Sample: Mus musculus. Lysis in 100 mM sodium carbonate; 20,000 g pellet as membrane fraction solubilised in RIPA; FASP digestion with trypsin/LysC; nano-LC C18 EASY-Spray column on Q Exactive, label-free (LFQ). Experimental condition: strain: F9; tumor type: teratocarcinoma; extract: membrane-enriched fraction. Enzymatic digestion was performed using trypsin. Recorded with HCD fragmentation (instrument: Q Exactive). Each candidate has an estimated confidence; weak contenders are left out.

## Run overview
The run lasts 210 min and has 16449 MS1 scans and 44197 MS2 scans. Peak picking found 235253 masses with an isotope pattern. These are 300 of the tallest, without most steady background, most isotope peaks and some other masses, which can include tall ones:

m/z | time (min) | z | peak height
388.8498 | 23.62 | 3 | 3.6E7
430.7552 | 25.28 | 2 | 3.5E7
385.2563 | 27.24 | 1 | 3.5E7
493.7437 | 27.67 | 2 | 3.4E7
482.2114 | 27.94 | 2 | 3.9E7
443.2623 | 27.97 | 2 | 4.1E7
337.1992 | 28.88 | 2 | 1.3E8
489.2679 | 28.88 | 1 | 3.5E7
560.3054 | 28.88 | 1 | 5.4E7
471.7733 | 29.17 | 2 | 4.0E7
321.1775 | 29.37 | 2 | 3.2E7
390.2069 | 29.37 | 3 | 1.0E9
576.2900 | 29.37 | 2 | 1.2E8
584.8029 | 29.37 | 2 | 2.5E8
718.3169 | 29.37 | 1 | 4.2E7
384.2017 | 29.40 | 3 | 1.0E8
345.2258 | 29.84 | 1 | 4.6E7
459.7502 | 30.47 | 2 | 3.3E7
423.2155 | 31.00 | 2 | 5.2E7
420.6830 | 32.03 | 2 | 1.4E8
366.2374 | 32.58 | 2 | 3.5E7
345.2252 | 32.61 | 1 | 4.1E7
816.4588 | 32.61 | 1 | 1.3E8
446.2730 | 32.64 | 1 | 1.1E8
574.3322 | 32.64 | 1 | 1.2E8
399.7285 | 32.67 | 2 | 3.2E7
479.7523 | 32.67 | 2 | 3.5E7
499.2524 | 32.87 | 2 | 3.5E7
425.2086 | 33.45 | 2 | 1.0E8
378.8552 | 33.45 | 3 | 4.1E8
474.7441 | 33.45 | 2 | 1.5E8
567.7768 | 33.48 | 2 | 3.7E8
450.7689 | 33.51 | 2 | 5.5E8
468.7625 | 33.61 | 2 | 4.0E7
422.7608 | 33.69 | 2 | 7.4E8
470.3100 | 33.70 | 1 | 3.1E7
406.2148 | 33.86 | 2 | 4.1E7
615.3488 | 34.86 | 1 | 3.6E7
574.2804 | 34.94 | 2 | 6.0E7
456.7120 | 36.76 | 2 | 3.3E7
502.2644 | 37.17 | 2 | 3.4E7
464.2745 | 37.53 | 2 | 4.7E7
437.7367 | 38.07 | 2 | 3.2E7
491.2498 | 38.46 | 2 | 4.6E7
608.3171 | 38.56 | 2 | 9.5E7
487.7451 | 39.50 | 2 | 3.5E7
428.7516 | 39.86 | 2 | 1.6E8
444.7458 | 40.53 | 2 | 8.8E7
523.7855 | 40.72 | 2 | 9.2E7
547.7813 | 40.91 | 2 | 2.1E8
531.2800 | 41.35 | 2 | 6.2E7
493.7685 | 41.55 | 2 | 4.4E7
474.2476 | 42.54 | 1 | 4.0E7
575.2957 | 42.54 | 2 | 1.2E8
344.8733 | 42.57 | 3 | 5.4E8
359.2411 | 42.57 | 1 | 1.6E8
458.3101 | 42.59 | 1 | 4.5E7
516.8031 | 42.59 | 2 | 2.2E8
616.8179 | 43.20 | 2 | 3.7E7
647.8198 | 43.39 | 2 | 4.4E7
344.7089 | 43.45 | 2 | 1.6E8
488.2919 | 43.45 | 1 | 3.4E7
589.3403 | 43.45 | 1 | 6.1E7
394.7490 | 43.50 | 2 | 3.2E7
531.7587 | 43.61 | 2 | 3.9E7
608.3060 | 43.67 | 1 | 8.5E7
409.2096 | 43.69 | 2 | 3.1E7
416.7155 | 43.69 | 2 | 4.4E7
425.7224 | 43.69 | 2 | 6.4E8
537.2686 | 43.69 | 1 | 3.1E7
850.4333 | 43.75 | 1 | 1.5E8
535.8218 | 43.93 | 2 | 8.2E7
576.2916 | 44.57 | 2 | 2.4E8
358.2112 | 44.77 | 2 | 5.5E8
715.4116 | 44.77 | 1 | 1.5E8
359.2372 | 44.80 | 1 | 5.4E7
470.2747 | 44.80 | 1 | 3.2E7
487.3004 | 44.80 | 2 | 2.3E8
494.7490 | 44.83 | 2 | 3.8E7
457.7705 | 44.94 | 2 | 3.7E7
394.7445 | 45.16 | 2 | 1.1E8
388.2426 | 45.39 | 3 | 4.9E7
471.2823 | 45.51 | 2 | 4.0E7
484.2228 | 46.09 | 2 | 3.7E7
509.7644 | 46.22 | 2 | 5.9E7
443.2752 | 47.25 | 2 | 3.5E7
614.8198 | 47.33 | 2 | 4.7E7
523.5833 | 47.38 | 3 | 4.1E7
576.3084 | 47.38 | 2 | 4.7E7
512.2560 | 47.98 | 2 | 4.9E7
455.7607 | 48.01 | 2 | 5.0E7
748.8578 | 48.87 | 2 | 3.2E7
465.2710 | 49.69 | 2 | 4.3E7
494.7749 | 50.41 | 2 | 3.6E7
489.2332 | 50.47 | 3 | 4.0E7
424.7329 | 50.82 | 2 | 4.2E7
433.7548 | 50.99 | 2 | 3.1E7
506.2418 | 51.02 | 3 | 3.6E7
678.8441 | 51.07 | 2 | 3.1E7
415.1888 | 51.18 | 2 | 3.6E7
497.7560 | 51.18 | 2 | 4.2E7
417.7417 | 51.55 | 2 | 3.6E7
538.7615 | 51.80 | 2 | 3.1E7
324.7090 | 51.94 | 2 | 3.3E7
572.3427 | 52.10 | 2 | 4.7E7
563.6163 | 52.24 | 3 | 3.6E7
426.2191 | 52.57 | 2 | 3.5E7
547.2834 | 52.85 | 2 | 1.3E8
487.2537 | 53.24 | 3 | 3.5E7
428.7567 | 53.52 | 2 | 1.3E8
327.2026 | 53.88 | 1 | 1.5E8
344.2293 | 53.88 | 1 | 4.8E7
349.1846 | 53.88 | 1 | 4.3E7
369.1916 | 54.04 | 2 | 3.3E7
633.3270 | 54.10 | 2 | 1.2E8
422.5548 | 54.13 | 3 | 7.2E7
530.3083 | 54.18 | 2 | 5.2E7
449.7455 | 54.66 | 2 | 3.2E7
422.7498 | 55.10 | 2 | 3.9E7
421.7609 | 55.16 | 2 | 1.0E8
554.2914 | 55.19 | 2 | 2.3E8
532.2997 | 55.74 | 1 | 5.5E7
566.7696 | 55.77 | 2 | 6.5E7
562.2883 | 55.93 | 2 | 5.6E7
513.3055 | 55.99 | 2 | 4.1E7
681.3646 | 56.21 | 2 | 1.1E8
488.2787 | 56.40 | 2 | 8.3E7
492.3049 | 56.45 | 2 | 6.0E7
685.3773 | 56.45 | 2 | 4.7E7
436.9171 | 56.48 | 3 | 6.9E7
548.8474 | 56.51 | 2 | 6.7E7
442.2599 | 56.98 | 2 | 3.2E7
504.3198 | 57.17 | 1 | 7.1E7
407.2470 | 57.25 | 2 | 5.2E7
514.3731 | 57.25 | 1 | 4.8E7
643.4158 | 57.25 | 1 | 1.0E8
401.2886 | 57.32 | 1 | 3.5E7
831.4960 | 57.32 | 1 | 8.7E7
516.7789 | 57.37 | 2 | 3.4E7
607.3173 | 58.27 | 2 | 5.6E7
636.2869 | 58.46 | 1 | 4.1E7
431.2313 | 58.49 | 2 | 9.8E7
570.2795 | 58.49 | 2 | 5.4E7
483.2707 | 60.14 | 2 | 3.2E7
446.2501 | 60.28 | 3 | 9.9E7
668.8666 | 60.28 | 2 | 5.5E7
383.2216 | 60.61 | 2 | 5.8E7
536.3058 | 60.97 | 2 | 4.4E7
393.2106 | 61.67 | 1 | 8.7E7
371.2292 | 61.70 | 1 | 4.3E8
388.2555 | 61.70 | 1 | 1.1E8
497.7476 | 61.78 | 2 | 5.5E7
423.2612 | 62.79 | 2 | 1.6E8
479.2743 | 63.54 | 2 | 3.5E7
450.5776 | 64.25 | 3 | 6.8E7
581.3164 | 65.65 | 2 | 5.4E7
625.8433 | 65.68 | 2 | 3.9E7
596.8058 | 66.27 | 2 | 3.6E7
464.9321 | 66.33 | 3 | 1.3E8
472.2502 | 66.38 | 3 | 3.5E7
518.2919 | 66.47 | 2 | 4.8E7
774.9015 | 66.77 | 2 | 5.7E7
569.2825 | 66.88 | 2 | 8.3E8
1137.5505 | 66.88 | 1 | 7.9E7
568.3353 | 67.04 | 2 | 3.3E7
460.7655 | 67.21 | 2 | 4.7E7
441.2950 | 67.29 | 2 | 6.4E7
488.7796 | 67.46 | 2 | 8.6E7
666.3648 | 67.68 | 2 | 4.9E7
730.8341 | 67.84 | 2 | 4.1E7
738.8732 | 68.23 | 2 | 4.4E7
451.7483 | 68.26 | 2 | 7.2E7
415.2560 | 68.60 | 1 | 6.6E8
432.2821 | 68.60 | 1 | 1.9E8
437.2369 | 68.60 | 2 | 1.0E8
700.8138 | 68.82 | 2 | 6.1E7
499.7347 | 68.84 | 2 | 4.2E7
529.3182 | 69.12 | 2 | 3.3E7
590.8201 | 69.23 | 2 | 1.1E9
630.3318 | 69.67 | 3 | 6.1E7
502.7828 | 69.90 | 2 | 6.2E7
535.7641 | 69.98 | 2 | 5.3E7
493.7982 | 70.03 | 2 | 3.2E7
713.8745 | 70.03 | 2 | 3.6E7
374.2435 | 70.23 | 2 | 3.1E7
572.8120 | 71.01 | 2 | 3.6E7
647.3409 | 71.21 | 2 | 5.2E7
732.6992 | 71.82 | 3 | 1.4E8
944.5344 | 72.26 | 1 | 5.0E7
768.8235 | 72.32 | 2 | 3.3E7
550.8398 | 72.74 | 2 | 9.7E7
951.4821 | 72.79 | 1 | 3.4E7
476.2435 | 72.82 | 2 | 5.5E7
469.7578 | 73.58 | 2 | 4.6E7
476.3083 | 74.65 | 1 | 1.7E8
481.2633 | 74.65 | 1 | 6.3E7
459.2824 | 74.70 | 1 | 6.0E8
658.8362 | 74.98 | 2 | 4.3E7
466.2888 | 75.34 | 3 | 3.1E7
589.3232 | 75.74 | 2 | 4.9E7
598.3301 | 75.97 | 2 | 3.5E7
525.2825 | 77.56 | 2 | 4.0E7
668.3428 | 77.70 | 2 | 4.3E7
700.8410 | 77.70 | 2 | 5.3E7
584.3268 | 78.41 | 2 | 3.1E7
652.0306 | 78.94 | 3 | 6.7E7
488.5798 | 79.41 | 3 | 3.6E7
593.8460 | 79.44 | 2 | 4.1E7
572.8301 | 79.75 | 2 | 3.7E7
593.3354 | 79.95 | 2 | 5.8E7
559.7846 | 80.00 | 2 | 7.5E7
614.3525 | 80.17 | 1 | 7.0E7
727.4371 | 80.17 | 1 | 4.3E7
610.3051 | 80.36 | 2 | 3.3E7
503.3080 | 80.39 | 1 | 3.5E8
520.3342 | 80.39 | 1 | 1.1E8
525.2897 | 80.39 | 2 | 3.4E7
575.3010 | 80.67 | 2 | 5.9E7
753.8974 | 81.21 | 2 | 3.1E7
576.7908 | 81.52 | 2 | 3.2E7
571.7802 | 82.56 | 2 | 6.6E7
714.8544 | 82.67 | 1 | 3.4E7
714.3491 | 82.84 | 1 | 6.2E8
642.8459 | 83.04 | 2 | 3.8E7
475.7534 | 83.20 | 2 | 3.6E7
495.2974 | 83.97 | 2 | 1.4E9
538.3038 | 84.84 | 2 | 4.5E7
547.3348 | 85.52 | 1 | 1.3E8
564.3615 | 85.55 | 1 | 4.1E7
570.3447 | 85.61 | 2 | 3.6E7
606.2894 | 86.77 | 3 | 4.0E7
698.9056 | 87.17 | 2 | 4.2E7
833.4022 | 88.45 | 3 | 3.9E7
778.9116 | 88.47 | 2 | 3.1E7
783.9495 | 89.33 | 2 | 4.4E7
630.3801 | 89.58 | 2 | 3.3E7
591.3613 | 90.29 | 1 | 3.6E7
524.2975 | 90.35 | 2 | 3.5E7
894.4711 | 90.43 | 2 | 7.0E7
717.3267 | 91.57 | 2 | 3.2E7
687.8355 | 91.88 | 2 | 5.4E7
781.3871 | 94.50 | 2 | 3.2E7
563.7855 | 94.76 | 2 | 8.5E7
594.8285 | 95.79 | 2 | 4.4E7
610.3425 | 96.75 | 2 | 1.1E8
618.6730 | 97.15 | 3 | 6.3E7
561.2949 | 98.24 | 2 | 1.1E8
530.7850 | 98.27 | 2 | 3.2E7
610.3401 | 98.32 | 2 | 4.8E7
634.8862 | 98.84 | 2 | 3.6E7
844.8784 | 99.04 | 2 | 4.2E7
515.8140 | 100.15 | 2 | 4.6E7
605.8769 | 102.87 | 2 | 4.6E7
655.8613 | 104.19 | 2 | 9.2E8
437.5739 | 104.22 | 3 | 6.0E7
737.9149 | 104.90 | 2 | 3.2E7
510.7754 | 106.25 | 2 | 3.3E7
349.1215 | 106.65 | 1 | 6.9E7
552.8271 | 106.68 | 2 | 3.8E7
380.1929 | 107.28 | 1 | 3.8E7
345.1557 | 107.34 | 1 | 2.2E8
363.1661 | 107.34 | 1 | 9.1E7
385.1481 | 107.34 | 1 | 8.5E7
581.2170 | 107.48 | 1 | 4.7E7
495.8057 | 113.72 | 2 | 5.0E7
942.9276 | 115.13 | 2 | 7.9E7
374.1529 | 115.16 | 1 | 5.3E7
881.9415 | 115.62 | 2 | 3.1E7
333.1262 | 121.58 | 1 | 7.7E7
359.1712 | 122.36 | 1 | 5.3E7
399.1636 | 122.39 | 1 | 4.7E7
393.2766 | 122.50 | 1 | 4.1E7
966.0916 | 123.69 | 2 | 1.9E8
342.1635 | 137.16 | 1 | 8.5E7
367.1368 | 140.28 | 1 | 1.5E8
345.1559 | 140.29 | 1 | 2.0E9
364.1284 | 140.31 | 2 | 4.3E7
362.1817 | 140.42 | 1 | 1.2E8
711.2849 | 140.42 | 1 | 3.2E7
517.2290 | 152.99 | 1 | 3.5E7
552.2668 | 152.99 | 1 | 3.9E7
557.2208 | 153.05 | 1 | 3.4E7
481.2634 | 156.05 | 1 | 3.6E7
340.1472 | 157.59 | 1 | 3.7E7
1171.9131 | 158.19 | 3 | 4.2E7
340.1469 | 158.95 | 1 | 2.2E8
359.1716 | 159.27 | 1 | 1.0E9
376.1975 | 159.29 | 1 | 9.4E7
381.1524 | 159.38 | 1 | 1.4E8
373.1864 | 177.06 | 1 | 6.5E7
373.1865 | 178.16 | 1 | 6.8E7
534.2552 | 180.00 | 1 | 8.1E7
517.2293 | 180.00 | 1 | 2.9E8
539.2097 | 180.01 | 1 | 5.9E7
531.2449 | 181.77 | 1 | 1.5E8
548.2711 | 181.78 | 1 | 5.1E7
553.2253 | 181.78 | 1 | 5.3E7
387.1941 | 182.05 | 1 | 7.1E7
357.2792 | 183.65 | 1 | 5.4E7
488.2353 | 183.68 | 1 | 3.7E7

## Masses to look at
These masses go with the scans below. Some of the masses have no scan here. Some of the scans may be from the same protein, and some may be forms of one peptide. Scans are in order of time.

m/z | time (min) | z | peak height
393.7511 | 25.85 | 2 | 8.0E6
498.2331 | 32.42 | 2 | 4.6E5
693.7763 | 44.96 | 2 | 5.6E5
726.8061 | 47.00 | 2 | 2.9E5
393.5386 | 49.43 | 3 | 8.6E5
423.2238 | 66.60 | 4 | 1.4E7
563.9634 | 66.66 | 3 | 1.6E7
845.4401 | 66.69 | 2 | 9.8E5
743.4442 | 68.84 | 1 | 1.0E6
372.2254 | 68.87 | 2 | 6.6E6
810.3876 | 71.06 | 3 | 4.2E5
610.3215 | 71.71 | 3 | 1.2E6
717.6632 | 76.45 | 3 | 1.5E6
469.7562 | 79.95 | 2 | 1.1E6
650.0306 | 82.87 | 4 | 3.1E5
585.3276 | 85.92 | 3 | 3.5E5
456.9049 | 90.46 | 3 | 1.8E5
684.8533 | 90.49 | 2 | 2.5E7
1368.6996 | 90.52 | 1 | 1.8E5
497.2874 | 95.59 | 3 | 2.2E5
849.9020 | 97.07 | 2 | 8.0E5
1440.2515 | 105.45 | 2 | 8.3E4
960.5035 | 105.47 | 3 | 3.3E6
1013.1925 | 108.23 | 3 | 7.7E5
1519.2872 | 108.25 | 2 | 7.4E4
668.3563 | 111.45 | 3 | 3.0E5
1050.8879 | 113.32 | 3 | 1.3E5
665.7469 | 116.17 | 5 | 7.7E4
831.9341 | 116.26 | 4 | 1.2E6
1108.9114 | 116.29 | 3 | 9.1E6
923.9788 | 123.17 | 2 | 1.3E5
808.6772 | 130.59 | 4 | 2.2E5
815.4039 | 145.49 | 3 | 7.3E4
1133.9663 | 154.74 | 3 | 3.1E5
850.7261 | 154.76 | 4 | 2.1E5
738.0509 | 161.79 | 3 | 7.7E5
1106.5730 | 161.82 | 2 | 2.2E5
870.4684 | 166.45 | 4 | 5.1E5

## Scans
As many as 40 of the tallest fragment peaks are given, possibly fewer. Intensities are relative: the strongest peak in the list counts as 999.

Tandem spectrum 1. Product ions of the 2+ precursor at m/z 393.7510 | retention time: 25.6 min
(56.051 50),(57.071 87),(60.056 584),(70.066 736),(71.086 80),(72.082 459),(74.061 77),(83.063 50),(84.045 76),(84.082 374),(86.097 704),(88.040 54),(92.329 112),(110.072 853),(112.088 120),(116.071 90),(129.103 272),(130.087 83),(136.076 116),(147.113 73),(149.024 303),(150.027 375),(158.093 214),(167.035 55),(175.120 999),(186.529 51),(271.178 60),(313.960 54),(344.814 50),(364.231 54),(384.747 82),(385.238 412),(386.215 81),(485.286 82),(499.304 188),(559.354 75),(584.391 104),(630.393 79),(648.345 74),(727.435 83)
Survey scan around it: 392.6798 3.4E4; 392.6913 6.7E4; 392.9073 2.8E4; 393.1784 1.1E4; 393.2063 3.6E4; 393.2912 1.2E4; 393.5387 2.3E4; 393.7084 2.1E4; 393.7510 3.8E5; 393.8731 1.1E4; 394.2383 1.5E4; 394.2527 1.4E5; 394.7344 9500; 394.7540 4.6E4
Leading candidate: no reliable match

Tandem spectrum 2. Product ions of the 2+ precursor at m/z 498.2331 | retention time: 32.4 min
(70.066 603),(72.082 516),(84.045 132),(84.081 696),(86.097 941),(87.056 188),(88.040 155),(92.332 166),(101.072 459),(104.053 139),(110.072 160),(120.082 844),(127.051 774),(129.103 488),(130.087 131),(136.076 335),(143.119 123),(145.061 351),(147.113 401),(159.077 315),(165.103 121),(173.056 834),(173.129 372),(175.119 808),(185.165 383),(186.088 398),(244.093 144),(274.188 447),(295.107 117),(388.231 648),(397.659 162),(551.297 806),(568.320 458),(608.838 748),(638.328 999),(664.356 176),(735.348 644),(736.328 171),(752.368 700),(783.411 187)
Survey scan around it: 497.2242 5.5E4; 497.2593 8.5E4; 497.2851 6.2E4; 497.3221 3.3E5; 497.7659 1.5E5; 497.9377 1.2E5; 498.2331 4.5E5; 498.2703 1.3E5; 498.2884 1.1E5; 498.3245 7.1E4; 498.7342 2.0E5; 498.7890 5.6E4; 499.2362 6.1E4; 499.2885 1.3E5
Leading candidate: GDANSYNVR (confident, 99%)
Protein: Ephrin type-A receptor 2 (Epha2, Q03145)
Marked peaks: 175.119 y(1), 274.188 y(2), 388.231 y(3), 551.297 y(4), 638.328 y(5), 752.368 y(6), 173.056 b(2), 244.093 b(3), 735.348 y(6)-NH3, 145.061 a(2), 186.088 internal AN, 72.082 imm. V, 87.056 imm. N, 88.040 imm. D, 136.076 imm. Y

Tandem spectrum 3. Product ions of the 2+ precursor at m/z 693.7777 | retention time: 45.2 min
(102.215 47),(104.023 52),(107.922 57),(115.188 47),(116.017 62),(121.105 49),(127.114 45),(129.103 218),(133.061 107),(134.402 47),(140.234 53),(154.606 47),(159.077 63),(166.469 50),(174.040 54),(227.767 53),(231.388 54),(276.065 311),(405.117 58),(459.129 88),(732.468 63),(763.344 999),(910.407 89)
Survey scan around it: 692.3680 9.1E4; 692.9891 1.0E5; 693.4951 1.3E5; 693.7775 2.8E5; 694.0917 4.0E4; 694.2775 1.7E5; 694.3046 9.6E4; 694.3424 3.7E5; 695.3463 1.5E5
Leading candidate: DC[Carbamidomethyl]NSFPGGASSC[Carbamidomethyl]K (probable, 90%)
Protein: Ephrin type-A receptor 2 (Epha2, Q03145)
Marked peaks: 763.344 y(8), 910.407 y(9), 276.065 b(2), 129.103 y(1)-H2O, 459.129 b(4)-H2O, 159.077 internal AS

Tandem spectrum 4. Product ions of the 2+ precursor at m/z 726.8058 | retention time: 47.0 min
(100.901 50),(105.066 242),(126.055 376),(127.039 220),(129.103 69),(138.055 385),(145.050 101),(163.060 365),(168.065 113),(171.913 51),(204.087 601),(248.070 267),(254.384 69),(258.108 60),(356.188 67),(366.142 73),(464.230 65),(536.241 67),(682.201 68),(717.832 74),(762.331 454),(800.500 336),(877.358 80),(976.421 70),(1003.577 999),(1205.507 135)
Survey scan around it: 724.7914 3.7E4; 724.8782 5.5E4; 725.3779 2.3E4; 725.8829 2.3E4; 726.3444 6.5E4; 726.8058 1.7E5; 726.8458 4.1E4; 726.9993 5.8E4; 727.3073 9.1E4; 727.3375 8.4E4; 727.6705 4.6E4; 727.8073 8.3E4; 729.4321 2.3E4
Leading candidate: SC[Carbamidomethyl]TQVDPEMEEK (probable, 90%)
Protein: Fibronectin type-III domain-containing protein 3A (Fndc3a, Q8BX90)
Marked peaks: 536.241 y(4), 762.331 y(6), 877.358 y(7), 976.421 y(8), 248.070 b(2), 129.103 y(1)-H2O

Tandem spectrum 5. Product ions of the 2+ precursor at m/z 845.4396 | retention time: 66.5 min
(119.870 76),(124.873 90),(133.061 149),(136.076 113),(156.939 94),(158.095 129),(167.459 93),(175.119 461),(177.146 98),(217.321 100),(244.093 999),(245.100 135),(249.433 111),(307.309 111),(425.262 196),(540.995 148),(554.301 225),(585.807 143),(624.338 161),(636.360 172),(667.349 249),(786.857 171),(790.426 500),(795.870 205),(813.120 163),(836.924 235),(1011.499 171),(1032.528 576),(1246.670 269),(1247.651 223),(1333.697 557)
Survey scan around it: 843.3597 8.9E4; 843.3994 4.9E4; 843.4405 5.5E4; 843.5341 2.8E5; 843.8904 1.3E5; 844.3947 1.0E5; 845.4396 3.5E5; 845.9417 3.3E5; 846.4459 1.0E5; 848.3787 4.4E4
Leading candidate: DQLSTLNQHVEHLR (confident, 99%)
Protein: Undifferentiated embryonic cell transcription factor 1 (Utf1, Q6J1H4)
Marked peaks: 175.119 y(1), 425.262 y(3), 554.301 y(4), 790.426 y(6), 1032.528 y(8), 1246.670 y(10), 1333.697 y(11), 667.349 y(11)++, 244.093 b(2), 158.095 y(1)-NH3, 836.924 precursor-NH3++

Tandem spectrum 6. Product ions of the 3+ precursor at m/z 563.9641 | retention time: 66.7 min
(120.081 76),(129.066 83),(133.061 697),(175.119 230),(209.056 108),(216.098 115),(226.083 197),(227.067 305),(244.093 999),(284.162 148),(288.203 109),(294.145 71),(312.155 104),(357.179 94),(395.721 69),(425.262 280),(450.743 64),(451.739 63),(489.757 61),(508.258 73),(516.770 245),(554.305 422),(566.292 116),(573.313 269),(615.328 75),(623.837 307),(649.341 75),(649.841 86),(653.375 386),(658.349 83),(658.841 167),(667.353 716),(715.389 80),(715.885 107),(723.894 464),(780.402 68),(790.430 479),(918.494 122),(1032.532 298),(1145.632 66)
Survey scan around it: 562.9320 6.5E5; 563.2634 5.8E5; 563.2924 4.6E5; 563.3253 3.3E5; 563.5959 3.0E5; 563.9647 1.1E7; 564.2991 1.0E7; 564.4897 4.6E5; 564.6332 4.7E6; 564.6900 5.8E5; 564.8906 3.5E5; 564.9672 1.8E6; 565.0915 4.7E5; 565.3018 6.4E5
The same neutral mass as scan 5, in a different charge state and at about the same time. The peaks in common include that scan's b(2), y(1), y(3), y(4), y(6), y(8) and y(11)++.
Leading candidate: DQLSTLNQHVEHLR (confident, 99%)
Protein: Undifferentiated embryonic cell transcription factor 1 (Utf1, Q6J1H4)
Marked peaks: 175.119 y(1), 288.203 y(2), 425.262 y(3), 554.305 y(4), 653.375 y(5), 790.430 y(6), 395.721 y(6)++, 918.494 y(7), 1032.532 y(8), 516.770 y(8)++, 1145.632 y(9), 573.313 y(9)++, 623.837 y(10)++, 667.353 y(11)++, 723.894 y(12)++, 244.093 b(2), 357.179 b(3), 658.349 b(6), 450.743 y(7)-H2O++, 508.258 y(8)-NH3++, 615.328 y(10)-NH3++, 658.841 y(11)-NH3++, 715.389 y(12)-NH3++, 226.083 b(2)-H2O, 227.067 b(2)-NH3, 216.098 a(2), 715.885 y(12)-NH3++ 13C

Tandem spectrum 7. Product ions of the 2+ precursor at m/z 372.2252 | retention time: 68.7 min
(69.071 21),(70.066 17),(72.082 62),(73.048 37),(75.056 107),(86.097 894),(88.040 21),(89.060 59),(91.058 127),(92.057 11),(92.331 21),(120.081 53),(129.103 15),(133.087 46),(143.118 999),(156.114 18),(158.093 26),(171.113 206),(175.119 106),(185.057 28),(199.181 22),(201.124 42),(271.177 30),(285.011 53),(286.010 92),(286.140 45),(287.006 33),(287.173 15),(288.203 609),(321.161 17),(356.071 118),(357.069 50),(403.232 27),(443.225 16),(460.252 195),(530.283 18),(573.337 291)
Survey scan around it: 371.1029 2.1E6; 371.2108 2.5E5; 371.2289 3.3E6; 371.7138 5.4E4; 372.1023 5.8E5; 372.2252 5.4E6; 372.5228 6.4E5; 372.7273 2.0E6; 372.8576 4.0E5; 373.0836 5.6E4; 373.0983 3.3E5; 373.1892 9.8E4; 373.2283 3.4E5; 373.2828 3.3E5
Leading candidate: GILGDLR (confident, 99%)
Protein: Undifferentiated embryonic cell transcription factor 1 (Utf1, Q6J1H4)
Marked peaks: 175.119 y(1), 288.203 y(2), 403.232 y(3), 460.252 y(4), 573.337 y(5), 287.173 y(5)++, 171.113 b(2), 158.093 y(1)-NH3, 271.177 y(2)-NH3, 443.225 y(4)-NH3, 143.118 a(2), 286.140 internal LGD, 86.097 imm. L/I, 88.040 imm. D

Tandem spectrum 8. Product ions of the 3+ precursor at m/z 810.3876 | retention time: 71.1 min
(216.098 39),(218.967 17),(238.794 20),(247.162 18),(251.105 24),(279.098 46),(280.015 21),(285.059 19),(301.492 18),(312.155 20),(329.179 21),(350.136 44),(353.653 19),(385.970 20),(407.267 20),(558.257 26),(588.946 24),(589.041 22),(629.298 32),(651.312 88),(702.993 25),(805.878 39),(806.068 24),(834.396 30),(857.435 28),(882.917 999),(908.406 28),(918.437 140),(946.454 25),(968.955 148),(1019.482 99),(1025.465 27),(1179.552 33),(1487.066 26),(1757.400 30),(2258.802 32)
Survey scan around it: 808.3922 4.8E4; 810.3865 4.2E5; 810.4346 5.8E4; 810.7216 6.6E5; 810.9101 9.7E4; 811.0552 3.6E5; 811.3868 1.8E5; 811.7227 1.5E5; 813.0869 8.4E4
Leading candidate: YDITTAPGPPDQC[Carbamidomethyl]RPPQVTC[Carbamidomethyl]R (probable, 90%)
Protein: Fibronectin type-III domain-containing protein 3A (Fndc3a, Q8BX90)
Marked peaks: 857.435 y(7), 651.312 y(10)++, 805.878 y(13)++, 834.396 y(14)++, 882.917 y(15)++, 918.437 y(16)++, 968.955 y(17)++, 1019.482 y(18)++, 279.098 b(2), 251.105 a(2), 329.179 internal QVT

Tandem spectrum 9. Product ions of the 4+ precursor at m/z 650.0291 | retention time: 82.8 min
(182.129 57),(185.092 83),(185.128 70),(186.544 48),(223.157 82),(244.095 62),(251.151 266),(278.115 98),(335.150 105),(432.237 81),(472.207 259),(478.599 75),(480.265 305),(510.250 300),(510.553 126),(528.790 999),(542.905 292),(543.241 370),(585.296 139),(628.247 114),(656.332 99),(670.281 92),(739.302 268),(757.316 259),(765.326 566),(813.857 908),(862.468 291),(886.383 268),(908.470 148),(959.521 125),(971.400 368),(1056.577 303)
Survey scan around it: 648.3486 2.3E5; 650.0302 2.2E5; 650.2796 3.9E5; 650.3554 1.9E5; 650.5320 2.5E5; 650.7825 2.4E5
Leading candidate: HLC[Carbamidomethyl]VC[Carbamidomethyl]SVDPPGC[Carbamidomethyl]TDIDDALHC[Carbamidomethyl]R (probable, 90%)
Protein: Exosome complex exonuclease RRP44 (Dis3, Q9CSH3)
Marked peaks: 335.150 y(2), 472.207 y(3), 585.296 y(4), 656.332 y(5), 886.383 y(7), 765.326 y(13)++, 510.553 y(13)+++, 813.857 y(14)++, 542.905 y(14)+++, 251.151 b(2), 510.250 b(4), 670.281 b(5), 757.316 b(6), 971.400 b(8), 739.302 b(6)-H2O, 223.157 a(2), 185.128 internal AL, 543.241 y(14)+++ 13C

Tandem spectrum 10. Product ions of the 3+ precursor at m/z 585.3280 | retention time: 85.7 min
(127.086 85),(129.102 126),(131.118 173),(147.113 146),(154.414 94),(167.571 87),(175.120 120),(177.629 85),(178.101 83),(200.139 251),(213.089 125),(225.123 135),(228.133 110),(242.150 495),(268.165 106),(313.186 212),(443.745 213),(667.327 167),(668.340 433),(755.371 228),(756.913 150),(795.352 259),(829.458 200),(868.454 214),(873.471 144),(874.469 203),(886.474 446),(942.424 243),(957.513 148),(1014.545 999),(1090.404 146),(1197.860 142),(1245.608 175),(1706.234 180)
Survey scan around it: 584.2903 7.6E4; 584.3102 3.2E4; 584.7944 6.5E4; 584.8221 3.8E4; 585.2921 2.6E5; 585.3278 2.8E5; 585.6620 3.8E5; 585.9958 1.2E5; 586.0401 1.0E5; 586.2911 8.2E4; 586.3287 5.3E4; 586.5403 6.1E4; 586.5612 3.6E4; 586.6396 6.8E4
Leading candidate: IQALNSLGAGPFSHTIK (probable, 90%)
Protein: Fibronectin type-III domain-containing protein 3A (Fndc3a, Q8BX90)
Marked peaks: 147.113 y(1), 829.458 y(7), 886.474 y(8), 443.745 y(8)++, 957.513 y(9), 1014.545 y(10), 756.913 y(15)++, 242.150 b(2), 313.186 b(3), 129.102 y(1)-H2O, 868.454 y(8)-H2O, 225.123 b(2)-NH3, 200.139 internal LN-CO, 228.133 internal LN

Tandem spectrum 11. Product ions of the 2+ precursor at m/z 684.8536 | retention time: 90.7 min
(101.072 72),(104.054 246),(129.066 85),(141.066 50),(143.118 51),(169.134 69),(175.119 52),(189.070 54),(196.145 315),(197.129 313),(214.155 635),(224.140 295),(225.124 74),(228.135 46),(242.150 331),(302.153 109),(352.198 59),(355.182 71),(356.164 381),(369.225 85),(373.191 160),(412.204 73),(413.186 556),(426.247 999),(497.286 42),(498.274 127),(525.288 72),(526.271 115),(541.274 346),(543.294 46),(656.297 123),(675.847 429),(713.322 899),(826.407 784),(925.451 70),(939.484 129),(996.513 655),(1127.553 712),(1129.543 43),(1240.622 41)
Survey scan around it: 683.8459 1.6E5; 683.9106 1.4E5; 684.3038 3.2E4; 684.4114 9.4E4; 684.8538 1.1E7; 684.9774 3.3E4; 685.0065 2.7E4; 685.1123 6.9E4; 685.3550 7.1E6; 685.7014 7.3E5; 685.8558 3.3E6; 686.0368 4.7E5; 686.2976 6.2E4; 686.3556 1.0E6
Leading candidate: QLMGLLGDDGPPR (confident, 99%)
Protein: Undifferentiated embryonic cell transcription factor 1 (Utf1, Q6J1H4)
Marked peaks: 175.119 y(1), 369.225 y(3), 426.247 y(4), 541.274 y(5), 656.297 y(6), 713.322 y(7), 826.407 y(8), 939.484 y(9), 996.513 y(10), 1127.553 y(11), 242.150 b(2), 373.191 b(3), 543.294 b(5), 352.198 y(3)-NH3, 224.140 b(2)-H2O, 225.124 b(2)-NH3, 355.182 b(3)-H2O, 356.164 b(3)-NH3, 412.204 b(4)-H2O, 413.186 b(4)-NH3, 525.288 b(5)-H2O, 526.271 b(5)-NH3, 925.451 b(9)-H2O, 101.072 a(1), 214.155 a(2), 675.847 precursor-H2O++, 189.070 internal MG, 302.153 internal LMG, 104.054 imm. M

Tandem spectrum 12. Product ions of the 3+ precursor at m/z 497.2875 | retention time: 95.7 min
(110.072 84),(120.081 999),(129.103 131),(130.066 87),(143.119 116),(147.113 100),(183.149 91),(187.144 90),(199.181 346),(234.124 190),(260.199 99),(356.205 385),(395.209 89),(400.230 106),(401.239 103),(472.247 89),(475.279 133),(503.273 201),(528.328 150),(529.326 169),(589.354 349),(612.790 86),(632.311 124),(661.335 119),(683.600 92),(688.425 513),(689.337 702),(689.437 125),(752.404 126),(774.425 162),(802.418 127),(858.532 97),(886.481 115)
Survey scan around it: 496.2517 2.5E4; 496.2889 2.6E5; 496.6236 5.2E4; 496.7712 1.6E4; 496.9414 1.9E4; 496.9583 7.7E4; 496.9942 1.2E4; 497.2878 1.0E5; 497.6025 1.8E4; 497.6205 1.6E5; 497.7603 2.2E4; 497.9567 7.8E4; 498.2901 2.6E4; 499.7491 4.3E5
Leading candidate: unassigned

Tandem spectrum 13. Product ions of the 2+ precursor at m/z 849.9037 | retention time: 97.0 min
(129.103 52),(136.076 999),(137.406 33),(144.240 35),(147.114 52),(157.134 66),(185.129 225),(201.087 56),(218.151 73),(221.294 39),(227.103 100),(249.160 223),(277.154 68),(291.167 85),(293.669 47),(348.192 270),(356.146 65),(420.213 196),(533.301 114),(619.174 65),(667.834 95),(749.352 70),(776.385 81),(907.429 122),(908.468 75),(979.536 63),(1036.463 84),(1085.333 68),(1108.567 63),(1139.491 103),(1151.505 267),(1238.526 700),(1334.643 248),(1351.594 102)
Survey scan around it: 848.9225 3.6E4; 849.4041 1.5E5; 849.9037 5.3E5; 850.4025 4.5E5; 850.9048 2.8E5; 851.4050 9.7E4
Leading candidate: LAYLSDEMNEIESGK (confident, 99%)
Protein: Exosome complex exonuclease RRP44 (Dis3, Q9CSH3)
Marked peaks: 147.114 y(1), 291.167 y(3), 420.213 y(4), 533.301 y(5), 776.385 y(7), 907.429 y(8), 1036.463 y(9), 1151.505 y(10), 1238.526 y(11), 1351.594 y(12), 185.129 b(2), 348.192 b(3), 129.103 y(1)-H2O, 157.134 a(2), 249.160 internal YL-CO, 277.154 internal YL, 136.076 imm. Y

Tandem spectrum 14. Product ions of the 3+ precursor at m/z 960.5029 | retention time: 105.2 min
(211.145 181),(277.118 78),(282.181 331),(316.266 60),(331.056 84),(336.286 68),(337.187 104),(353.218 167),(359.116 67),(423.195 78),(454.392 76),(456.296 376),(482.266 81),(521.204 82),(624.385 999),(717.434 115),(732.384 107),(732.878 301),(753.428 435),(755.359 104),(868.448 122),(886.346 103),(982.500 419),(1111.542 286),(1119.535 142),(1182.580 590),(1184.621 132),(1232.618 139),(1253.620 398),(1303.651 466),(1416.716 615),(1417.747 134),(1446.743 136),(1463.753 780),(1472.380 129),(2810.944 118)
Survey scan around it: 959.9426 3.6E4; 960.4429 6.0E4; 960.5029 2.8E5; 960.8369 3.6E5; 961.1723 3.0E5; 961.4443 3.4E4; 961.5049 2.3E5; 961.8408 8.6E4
Leading candidate: LAPAPAPVEQEAELPLAAENDEPAPALR (probable, 90%)
Protein: Undifferentiated embryonic cell transcription factor 1 (Utf1, Q6J1H4)
Marked peaks: 456.296 y(4), 624.385 y(6), 753.428 y(7), 868.448 y(8), 982.500 y(9), 1111.542 y(10), 1182.580 y(11), 1253.620 y(12), 1463.753 y(14), 732.384 y(14)++, 282.181 b(3), 353.218 b(4), 717.434 b(8), 1303.651 b(13), 1416.716 b(14), 1446.743 y(14)-NH3, 211.145 internal LP, 337.187 internal APAP, 482.266 internal PLAAE

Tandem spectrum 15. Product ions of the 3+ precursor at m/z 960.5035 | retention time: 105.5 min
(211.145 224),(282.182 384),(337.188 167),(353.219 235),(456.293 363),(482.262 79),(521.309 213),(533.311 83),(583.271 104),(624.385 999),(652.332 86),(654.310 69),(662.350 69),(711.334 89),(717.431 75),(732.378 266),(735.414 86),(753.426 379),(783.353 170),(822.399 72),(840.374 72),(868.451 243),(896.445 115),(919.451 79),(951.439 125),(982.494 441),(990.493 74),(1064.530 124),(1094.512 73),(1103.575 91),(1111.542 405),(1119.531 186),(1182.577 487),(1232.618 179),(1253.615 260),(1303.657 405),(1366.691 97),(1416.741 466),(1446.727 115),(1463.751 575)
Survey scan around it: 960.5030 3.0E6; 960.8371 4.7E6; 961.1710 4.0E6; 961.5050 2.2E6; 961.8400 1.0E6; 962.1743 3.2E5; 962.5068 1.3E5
Same precursor as scan 14 and at about the same time. Shared peaks include that scan's y(7), y(8), y(9), y(10), y(11), y(12), y(14) and y(14)++.
Leading candidate: LAPAPAPVEQEAELPLAAENDEPAPALR (probable, 95%)
Protein: Undifferentiated embryonic cell transcription factor 1 (Utf1, Q6J1H4)
Marked peaks: 456.293 y(4), 624.385 y(6), 753.426 y(7), 868.451 y(8), 982.494 y(9), 1111.542 y(10), 1182.577 y(11), 1253.615 y(12), 1366.691 y(13), 1463.751 y(14), 732.378 y(14)++, 282.182 b(3), 353.219 b(4), 521.309 b(6), 717.431 b(8), 1103.575 b(11), 1303.657 b(13), 1416.741 b(14), 735.414 y(7)-H2O, 1094.512 y(10)-NH3, 1446.727 y(14)-NH3, 211.145 internal LP, 337.188 internal APAP, 482.262 internal PLAAE, 533.311 internal PAPAPV, 583.271 internal PVEQE, 654.310 internal PVEQEA

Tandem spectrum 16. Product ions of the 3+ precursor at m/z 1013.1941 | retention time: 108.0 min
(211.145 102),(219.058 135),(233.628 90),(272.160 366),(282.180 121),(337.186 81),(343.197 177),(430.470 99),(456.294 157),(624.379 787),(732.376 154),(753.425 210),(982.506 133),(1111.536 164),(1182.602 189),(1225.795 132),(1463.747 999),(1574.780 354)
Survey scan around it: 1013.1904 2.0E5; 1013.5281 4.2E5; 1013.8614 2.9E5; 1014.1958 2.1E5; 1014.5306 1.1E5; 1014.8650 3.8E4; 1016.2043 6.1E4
Compared with scan 15, the neutral mass is about 158.07 Da heavier. Shared peaks include scan 15's y(4), y(6), y(7), y(10), y(14) and y(14)++.
Leading candidate: SALAPAPAPVEQEAELPLAAENDEPAPALR (probable, 90%)
Protein: Undifferentiated embryonic cell transcription factor 1 (Utf1, Q6J1H4)
Marked peaks: 456.294 y(4), 624.379 y(6), 753.425 y(7), 1111.536 y(10), 1463.747 y(14), 732.376 y(14)++, 272.160 b(3), 343.197 b(4), 211.145 internal LP, 282.180 internal LAP, 337.186 internal APAP

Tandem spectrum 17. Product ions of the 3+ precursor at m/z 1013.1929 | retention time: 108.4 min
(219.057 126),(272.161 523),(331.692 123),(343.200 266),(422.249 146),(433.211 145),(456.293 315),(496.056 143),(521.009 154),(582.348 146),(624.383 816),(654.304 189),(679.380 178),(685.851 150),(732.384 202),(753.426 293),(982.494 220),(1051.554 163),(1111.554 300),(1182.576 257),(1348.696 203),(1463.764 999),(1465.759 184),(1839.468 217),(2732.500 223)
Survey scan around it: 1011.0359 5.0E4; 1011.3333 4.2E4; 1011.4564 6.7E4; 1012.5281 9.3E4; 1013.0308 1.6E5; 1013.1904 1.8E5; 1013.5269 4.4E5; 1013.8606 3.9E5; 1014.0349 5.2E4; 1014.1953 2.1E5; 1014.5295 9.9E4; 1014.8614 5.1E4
Same precursor as scan 16 and at about the same time. Shared peaks include scan 16's b(3), b(4), y(4), y(6), y(7), y(10), y(14) and y(14)++.
Leading candidate: SALAPAPAPVEQEAELPLAAENDEPAPALR (probable, 90%)
Protein: Undifferentiated embryonic cell transcription factor 1 (Utf1, Q6J1H4)
Marked peaks: 456.293 y(4), 624.383 y(6), 753.426 y(7), 982.494 y(9), 1111.554 y(10), 1182.576 y(11), 1463.764 y(14), 732.384 y(14)++, 272.161 b(3), 343.200 b(4), 679.380 b(8), 1348.696 y(13)-H2O

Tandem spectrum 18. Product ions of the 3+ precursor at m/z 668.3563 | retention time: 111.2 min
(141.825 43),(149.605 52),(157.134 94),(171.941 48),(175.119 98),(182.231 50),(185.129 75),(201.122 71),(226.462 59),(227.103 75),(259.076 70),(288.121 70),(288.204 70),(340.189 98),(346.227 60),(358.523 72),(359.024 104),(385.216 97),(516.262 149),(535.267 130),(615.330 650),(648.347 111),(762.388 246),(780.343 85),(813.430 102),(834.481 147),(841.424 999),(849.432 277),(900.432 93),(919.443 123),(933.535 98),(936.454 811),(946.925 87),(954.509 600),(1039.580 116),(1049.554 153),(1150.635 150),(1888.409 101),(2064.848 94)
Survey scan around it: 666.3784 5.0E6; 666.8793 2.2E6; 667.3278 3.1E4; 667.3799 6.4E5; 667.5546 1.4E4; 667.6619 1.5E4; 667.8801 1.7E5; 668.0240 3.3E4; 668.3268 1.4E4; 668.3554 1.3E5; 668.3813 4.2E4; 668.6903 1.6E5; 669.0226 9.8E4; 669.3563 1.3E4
Leading candidate: RIDMVPELLSSNLC[Carbamidomethyl]SLR (confident, 99%)
Protein: Exosome complex exonuclease RRP44 (Dis3, Q9CSH3)
Marked peaks: 175.119 y(1), 288.204 y(2), 535.267 y(4), 648.347 y(5), 762.388 y(6), 849.432 y(7), 936.454 y(8), 1049.554 y(9), 385.216 b(3), 516.262 b(4), 615.330 b(5), 841.424 b(7), 954.509 b(8), 919.443 y(8)-NH3, 813.430 a(7), 201.122 internal LS, 227.103 internal PE, 340.189 internal PEL

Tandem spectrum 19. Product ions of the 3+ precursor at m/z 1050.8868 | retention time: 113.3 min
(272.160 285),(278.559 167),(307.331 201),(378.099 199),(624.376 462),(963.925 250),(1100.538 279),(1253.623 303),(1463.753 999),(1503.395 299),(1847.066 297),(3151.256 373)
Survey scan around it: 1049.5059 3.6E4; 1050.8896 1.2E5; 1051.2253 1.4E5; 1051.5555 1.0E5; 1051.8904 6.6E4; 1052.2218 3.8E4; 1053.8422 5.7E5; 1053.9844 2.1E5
Relative to scan 15, the neutral mass is about 271.15 Da heavier. The peaks in common include scan 15's y(12) and y(14). Moved by the same mass: that scan's b(4) to 624.376 (b(7) here).
Leading candidate: LSALAPAPAPVEQEAELPLAAENDEPAPALR (possible, 60%)
Protein: Undifferentiated embryonic cell transcription factor 1 (Utf1, Q6J1H4), if the peptide is right
Marked peaks: 1253.623 y(12), 1463.753 y(14), 272.160 b(3), 624.376 b(7)

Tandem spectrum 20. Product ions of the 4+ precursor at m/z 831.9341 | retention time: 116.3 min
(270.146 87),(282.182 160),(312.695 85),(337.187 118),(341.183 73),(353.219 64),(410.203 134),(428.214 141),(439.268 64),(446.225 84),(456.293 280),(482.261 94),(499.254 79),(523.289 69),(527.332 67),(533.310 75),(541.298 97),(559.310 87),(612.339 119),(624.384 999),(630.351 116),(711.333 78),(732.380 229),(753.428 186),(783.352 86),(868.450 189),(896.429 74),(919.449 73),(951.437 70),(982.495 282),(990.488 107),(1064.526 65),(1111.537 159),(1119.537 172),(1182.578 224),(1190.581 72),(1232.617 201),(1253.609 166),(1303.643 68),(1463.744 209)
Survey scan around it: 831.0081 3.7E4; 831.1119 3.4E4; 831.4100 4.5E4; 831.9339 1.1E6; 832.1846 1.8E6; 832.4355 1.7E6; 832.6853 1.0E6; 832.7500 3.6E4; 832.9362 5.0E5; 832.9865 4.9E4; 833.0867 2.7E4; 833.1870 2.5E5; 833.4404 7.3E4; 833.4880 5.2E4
Relative to scan 16, the neutral mass is about 287.15 Da heavier. Recurring here: that scan's y(4), y(6), y(7), y(10), y(14) and y(14)++. Shifted by that mass: scan 16's b(3) to 559.310 (b(6) here), b(4) to 630.351 (b(7) here).
Leading candidate: SSLSALAPAPAPVEQEAELPLAAENDEPAPALR (probable, 90%)
Protein: Undifferentiated embryonic cell transcription factor 1 (Utf1, Q6J1H4)
Marked peaks: 456.293 y(4), 527.332 y(5), 624.384 y(6), 312.695 y(6)++, 753.428 y(7), 868.450 y(8), 982.495 y(9), 1111.537 y(10), 1182.578 y(11), 1253.609 y(12), 1463.744 y(14), 732.380 y(14)++, 446.225 b(5), 559.310 b(6), 630.351 b(7), 439.268 y(4)-NH3, 270.146 b(3)-H2O, 428.214 b(5)-H2O, 541.298 b(6)-H2O, 612.339 b(7)-H2O, 282.182 internal LAP, 337.187 internal APAP, 353.219 internal ALAP, 482.261 internal PLAAE, 533.310 internal PAPAPV

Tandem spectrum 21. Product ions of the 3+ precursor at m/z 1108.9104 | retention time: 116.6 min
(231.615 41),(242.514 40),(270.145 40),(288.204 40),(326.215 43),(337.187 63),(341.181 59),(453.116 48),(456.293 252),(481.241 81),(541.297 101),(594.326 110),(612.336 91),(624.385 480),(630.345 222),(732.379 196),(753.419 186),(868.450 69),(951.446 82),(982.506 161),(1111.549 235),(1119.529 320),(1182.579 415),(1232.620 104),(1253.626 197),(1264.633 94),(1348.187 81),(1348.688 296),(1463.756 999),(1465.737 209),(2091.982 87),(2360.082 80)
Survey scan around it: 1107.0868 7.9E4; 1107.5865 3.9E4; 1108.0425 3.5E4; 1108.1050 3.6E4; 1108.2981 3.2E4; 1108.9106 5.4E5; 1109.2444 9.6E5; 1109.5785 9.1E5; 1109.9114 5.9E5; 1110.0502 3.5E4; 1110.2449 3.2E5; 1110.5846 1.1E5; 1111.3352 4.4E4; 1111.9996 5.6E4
Same neutral mass as scan 20, in a different charge state and at about the same time. Shared peaks include that scan's y(7), y(8), y(9), y(10), y(11), y(12), y(14) and y(14)++.
Leading candidate: SSLSALAPAPAPVEQEAELPLAAENDEPAPALR (probable, 90%)
Protein: Undifferentiated embryonic cell transcription factor 1 (Utf1, Q6J1H4)
Marked peaks: 288.204 y(2), 456.293 y(4), 624.385 y(6), 753.419 y(7), 868.450 y(8), 982.506 y(9), 1111.549 y(10), 1182.579 y(11), 1253.626 y(12), 1463.756 y(14), 732.379 y(14)++, 1348.187 y(26)++, 630.345 b(7), 1348.688 y(13)-H2O, 270.145 b(3)-H2O, 541.297 b(6)-H2O, 612.336 b(7)-H2O, 337.187 internal APAP

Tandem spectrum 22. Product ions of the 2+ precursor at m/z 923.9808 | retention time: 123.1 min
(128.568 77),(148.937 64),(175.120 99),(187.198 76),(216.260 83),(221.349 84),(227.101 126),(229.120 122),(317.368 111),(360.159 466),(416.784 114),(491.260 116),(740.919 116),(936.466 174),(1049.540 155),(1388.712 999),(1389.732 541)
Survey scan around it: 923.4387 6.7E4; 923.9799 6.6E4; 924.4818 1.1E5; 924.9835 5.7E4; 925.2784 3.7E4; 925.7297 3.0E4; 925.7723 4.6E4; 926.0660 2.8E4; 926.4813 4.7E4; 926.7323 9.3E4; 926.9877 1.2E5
Relative to scan 18, this peptide measures about 156.10 Da lighter. Shared peaks include scan 18's y(1), y(8) and y(9). Shifted by that mass: that scan's b(3) to 229.120 (b(2) here), b(4) to 360.159 (b(3) here).
Leading candidate: IDMVPELLSSNLC[Carbamidomethyl]SLR (probable, 90%)
Protein: Exosome complex exonuclease RRP44 (Dis3, Q9CSH3)
Marked peaks: 175.120 y(1), 936.466 y(8), 1049.540 y(9), 1388.712 y(12), 229.120 b(2), 360.159 b(3), 227.101 internal PE

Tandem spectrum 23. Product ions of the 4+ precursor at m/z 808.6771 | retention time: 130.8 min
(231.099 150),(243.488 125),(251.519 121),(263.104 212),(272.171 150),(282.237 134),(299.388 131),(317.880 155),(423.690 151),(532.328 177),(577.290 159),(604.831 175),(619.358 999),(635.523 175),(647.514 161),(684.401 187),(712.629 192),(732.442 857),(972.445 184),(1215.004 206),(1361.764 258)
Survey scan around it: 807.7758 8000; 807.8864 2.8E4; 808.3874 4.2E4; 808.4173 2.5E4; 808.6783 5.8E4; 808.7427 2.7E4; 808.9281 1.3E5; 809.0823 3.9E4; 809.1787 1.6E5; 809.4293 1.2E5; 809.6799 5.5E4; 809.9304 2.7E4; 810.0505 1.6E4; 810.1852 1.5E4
Leading candidate: ETETEVLLLEHDVPHQPFSQAVLSFLPR (possible, 60%)
Protein: Exosome complex exonuclease RRP44 (Dis3, Q9CSH3), if the peptide is right
Marked peaks: 272.171 y(2), 532.328 y(4), 619.358 y(5), 732.442 y(6), 1361.764 y(12), 231.099 b(2)

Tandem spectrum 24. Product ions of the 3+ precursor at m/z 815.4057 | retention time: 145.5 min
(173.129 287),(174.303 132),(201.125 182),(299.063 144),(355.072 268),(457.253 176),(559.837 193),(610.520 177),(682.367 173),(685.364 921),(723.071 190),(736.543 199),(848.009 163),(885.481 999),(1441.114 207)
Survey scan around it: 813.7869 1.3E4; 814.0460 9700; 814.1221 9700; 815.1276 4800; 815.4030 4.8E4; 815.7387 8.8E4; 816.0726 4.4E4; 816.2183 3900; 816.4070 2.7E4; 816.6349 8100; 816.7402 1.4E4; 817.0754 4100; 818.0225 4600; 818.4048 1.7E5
Leading candidate: SIEWDLEDLDETISIVEANPR (possible, 60%)
Protein: Syntaxin-6 (Stx6, Q9JKK1), if the peptide is right
Marked peaks: 457.253 y(4), 685.364 y(6), 885.481 y(8), 201.125 b(2), 173.129 a(2)

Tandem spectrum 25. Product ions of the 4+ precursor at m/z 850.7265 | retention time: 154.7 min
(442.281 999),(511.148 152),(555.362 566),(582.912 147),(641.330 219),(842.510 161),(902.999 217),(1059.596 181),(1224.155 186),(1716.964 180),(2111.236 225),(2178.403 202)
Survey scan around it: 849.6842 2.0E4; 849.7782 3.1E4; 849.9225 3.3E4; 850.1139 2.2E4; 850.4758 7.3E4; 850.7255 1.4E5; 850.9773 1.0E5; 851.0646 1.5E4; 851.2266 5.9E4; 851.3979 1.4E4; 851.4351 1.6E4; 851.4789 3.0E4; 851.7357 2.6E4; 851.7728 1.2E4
Leading candidate: ASSPQVAPQSLNTALLQTLTHLGDISTVLGPLR picked at isotope +1 (possible, 60%)
Protein: Undifferentiated embryonic cell transcription factor 1 (Utf1, Q6J1H4), if the peptide is right
Marked peaks: 442.281 y(4), 555.362 y(5), 842.510 y(8), 641.330 b(7)

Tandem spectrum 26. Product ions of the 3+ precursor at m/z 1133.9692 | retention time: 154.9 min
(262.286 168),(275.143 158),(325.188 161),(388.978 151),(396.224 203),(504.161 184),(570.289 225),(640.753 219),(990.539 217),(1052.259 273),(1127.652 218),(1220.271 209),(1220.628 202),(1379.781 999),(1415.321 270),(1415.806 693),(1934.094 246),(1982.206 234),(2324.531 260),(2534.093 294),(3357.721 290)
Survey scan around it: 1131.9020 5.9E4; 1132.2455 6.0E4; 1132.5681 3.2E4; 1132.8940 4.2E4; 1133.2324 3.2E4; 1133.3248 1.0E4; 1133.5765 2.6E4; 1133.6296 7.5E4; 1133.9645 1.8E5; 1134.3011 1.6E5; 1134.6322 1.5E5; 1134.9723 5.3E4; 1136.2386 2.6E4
Leading candidate: ASSPQVAPQSLNTALLQTLTHLGDISTVLGPLR picked at isotope +1 (possible, 60%)
Protein: Undifferentiated embryonic cell transcription factor 1 (Utf1, Q6J1H4), if the peptide is right
Marked peaks: 1127.652 y(11), 1934.094 y(18), 1379.781 y(26)++, 1415.321 y(27)++, 570.289 b(6), 325.188 internal PQV, 396.224 internal PQVA

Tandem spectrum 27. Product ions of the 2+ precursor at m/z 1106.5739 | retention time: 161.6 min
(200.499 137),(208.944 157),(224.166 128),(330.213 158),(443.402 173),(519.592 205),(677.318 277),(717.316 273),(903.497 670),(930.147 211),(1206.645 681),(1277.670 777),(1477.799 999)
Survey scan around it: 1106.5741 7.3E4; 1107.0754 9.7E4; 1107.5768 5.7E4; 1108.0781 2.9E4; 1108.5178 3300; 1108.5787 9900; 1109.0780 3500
Leading candidate: GSFDQTVSLAVGFILGSAASER (possible, 60%)
Protein: Undifferentiated embryonic cell transcription factor 1 (Utf1, Q6J1H4), if the peptide is right
Marked peaks: 677.318 y(7), 903.497 y(9), 1206.645 y(12), 1277.670 y(13), 1477.799 y(15), 717.316 b(7)-H2O

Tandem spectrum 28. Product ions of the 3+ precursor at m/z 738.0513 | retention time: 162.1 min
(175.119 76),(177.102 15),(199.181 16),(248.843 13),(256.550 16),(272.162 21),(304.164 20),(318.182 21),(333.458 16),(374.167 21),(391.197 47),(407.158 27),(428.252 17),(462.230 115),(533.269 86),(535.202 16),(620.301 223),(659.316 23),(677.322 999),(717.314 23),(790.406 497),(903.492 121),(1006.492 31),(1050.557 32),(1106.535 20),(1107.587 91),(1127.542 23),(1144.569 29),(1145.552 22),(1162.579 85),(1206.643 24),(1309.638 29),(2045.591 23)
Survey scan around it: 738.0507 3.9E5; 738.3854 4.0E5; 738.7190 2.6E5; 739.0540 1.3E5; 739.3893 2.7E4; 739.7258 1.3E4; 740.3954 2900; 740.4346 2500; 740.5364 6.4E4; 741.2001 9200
Leading candidate: GSFDQTVSLAVGFILGSAASER (confident, 99%)
Protein: Undifferentiated embryonic cell transcription factor 1 (Utf1, Q6J1H4)
Marked peaks: 175.119 y(1), 304.164 y(2), 391.197 y(3), 462.230 y(4), 533.269 y(5), 620.301 y(6), 677.322 y(7), 790.406 y(8), 903.492 y(9), 1050.557 y(10), 1107.587 y(11), 1206.643 y(12), 407.158 b(4), 1006.492 b(10), 1162.579 b(12), 1309.638 b(13), 374.167 y(3)-NH3, 659.316 y(7)-H2O, 717.314 b(7)-H2O, 1144.569 b(12)-H2O, 1145.552 b(12)-NH3, 272.162 internal SLA, 318.182 internal GFI

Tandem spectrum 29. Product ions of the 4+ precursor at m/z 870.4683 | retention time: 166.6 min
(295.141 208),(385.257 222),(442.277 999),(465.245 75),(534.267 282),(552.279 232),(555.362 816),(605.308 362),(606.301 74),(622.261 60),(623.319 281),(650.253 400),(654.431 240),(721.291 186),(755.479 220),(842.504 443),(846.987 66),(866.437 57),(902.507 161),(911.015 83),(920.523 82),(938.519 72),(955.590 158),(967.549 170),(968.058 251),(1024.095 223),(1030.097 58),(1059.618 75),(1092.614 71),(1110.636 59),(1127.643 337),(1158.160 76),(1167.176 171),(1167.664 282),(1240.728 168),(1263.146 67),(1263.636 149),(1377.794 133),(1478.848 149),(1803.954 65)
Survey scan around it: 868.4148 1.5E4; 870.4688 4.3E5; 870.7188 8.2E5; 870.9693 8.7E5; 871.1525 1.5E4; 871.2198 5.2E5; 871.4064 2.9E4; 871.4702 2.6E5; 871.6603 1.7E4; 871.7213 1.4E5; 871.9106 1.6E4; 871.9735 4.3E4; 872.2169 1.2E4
Leading candidate: ASS[Phospho]PQVAPQSLNTALLQTLTHLGDISTVLGPLR (likely, 75%); or AS[Phospho]SPQVAPQSLNTALLQTLTHLGDISTVLGPLR (unlikely, 20%)
The site of the modification is ambiguous.
Protein: Undifferentiated embryonic cell transcription factor 1 (Utf1, Q6J1H4)
Marked peaks for the leading candidate: 385.257 y(3), 442.277 y(4), 555.362 y(5), 654.431 y(6), 755.479 y(7), 842.504 y(8), 955.590 y(9), 1127.643 y(11), 1240.728 y(12), 1377.794 y(13), 1478.848 y(14), 846.987 y(16)++, 911.015 y(17)++, 967.549 y(18)++, 1024.095 y(19)++, 1059.618 y(20)++, 1167.176 y(22)++, 650.253 b(6), 721.291 b(7), 902.507 y(17)-NH3++, 1158.160 y(22)-H2O++, 552.279 b(6)-H3PO4, 623.319 b(7)-H3PO4, 1263.636 b(13)-H3PO4, 622.261 a(6), 968.058 y(18)++ 13C

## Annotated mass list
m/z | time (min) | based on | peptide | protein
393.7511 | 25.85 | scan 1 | unknown | -
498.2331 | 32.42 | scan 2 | GDANSYNVR | Epha2
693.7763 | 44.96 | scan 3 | DC[Carbamidomethyl]NSFPGGASSC[Carbamidomethyl]K | Epha2
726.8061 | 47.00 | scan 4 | SC[Carbamidomethyl]TQVDPEMEEK | Fndc3a
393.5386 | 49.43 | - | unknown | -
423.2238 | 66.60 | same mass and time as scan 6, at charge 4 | DQLSTLNQHVEHLR | Utf1
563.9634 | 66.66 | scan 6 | DQLSTLNQHVEHLR | Utf1
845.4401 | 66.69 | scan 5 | DQLSTLNQHVEHLR | Utf1
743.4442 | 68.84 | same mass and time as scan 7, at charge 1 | GILGDLR | Utf1
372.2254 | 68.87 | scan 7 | GILGDLR | Utf1
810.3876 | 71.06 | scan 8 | YDITTAPGPPDQC[Carbamidomethyl]RPPQVTC[Carbamidomethyl]R | Fndc3a
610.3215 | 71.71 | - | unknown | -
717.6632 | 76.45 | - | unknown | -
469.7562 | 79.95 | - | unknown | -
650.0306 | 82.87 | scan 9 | HLC[Carbamidomethyl]VC[Carbamidomethyl]SVDPPGC[Carbamidomethyl]TDIDDALHC[Carbamidomethyl]R | Dis3
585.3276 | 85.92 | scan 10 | IQALNSLGAGPFSHTIK | Fndc3a
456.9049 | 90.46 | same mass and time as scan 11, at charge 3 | QLMGLLGDDGPPR | Utf1
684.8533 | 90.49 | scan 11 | QLMGLLGDDGPPR | Utf1
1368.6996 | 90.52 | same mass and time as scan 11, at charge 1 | QLMGLLGDDGPPR | Utf1
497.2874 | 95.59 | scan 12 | unknown | -
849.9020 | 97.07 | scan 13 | LAYLSDEMNEIESGK | Dis3
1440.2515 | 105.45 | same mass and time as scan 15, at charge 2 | LAPAPAPVEQEAELPLAAENDEPAPALR | Utf1
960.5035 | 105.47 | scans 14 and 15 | LAPAPAPVEQEAELPLAAENDEPAPALR | Utf1
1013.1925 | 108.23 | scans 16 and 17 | SALAPAPAPVEQEAELPLAAENDEPAPALR | Utf1
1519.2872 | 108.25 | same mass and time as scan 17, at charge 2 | SALAPAPAPVEQEAELPLAAENDEPAPALR | Utf1
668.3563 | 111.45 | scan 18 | RIDMVPELLSSNLC[Carbamidomethyl]SLR | Dis3
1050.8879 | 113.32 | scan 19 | LSALAPAPAPVEQEAELPLAAENDEPAPALR (uncertain) | Utf1, if the peptide is right
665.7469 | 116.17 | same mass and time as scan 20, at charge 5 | SSLSALAPAPAPVEQEAELPLAAENDEPAPALR | Utf1
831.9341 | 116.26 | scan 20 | SSLSALAPAPAPVEQEAELPLAAENDEPAPALR | Utf1
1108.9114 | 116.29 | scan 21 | SSLSALAPAPAPVEQEAELPLAAENDEPAPALR | Utf1
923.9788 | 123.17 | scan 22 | IDMVPELLSSNLC[Carbamidomethyl]SLR | Dis3
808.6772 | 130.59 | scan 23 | ETETEVLLLEHDVPHQPFSQAVLSFLPR (uncertain) | Dis3, if the peptide is right
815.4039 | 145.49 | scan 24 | SIEWDLEDLDETISIVEANPR (uncertain) | Stx6, if the peptide is right
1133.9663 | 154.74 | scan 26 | ASSPQVAPQSLNTALLQTLTHLGDISTVLGPLR picked at isotope +1 (uncertain) | Utf1, if the peptide is right
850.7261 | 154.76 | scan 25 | ASSPQVAPQSLNTALLQTLTHLGDISTVLGPLR picked at isotope +1 (uncertain) | Utf1, if the peptide is right
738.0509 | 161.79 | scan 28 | GSFDQTVSLAVGFILGSAASER | Utf1
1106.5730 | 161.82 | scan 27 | GSFDQTVSLAVGFILGSAASER (uncertain) | Utf1, if the peptide is right
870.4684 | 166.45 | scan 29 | ASS[Phospho]PQVAPQSLNTALLQTLTHLGDISTVLGPLR (site uncertain) | Utf1

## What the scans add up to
- Scans 2 and 3: 2 peptides of Ephrin type-A receptor 2 (Epha2, Q03145). These scans cover residues 103-115 and 478-486 of its 977 residues.
- Scans 4, 8 and 10: 3 peptides of Fibronectin type-III domain-containing protein 3A (Fndc3a, Q8BX90). These scans cover residues 244-255, 750-770 and 928-944 of its 1198 residues.
- Scans 5, 6, 7, 11, 14, 15, 16, 17, 20, 21, 28 and 29: 8 peptides of Undifferentiated embryonic cell transcription factor 1 (Utf1, Q6J1H4). These scans cover residues 142-154, 171-203 and 263-338 of its 339 residues. Scans 19, 25, 26 and 27 may belong here too.
- Scans 9, 13, 18 and 22: 4 peptides of Exosome complex exonuclease RRP44 (Dis3, Q9CSH3). These scans cover residues 211-225, 472-493 and 536-552 of its 958 residues. Scan 23 may belong here too.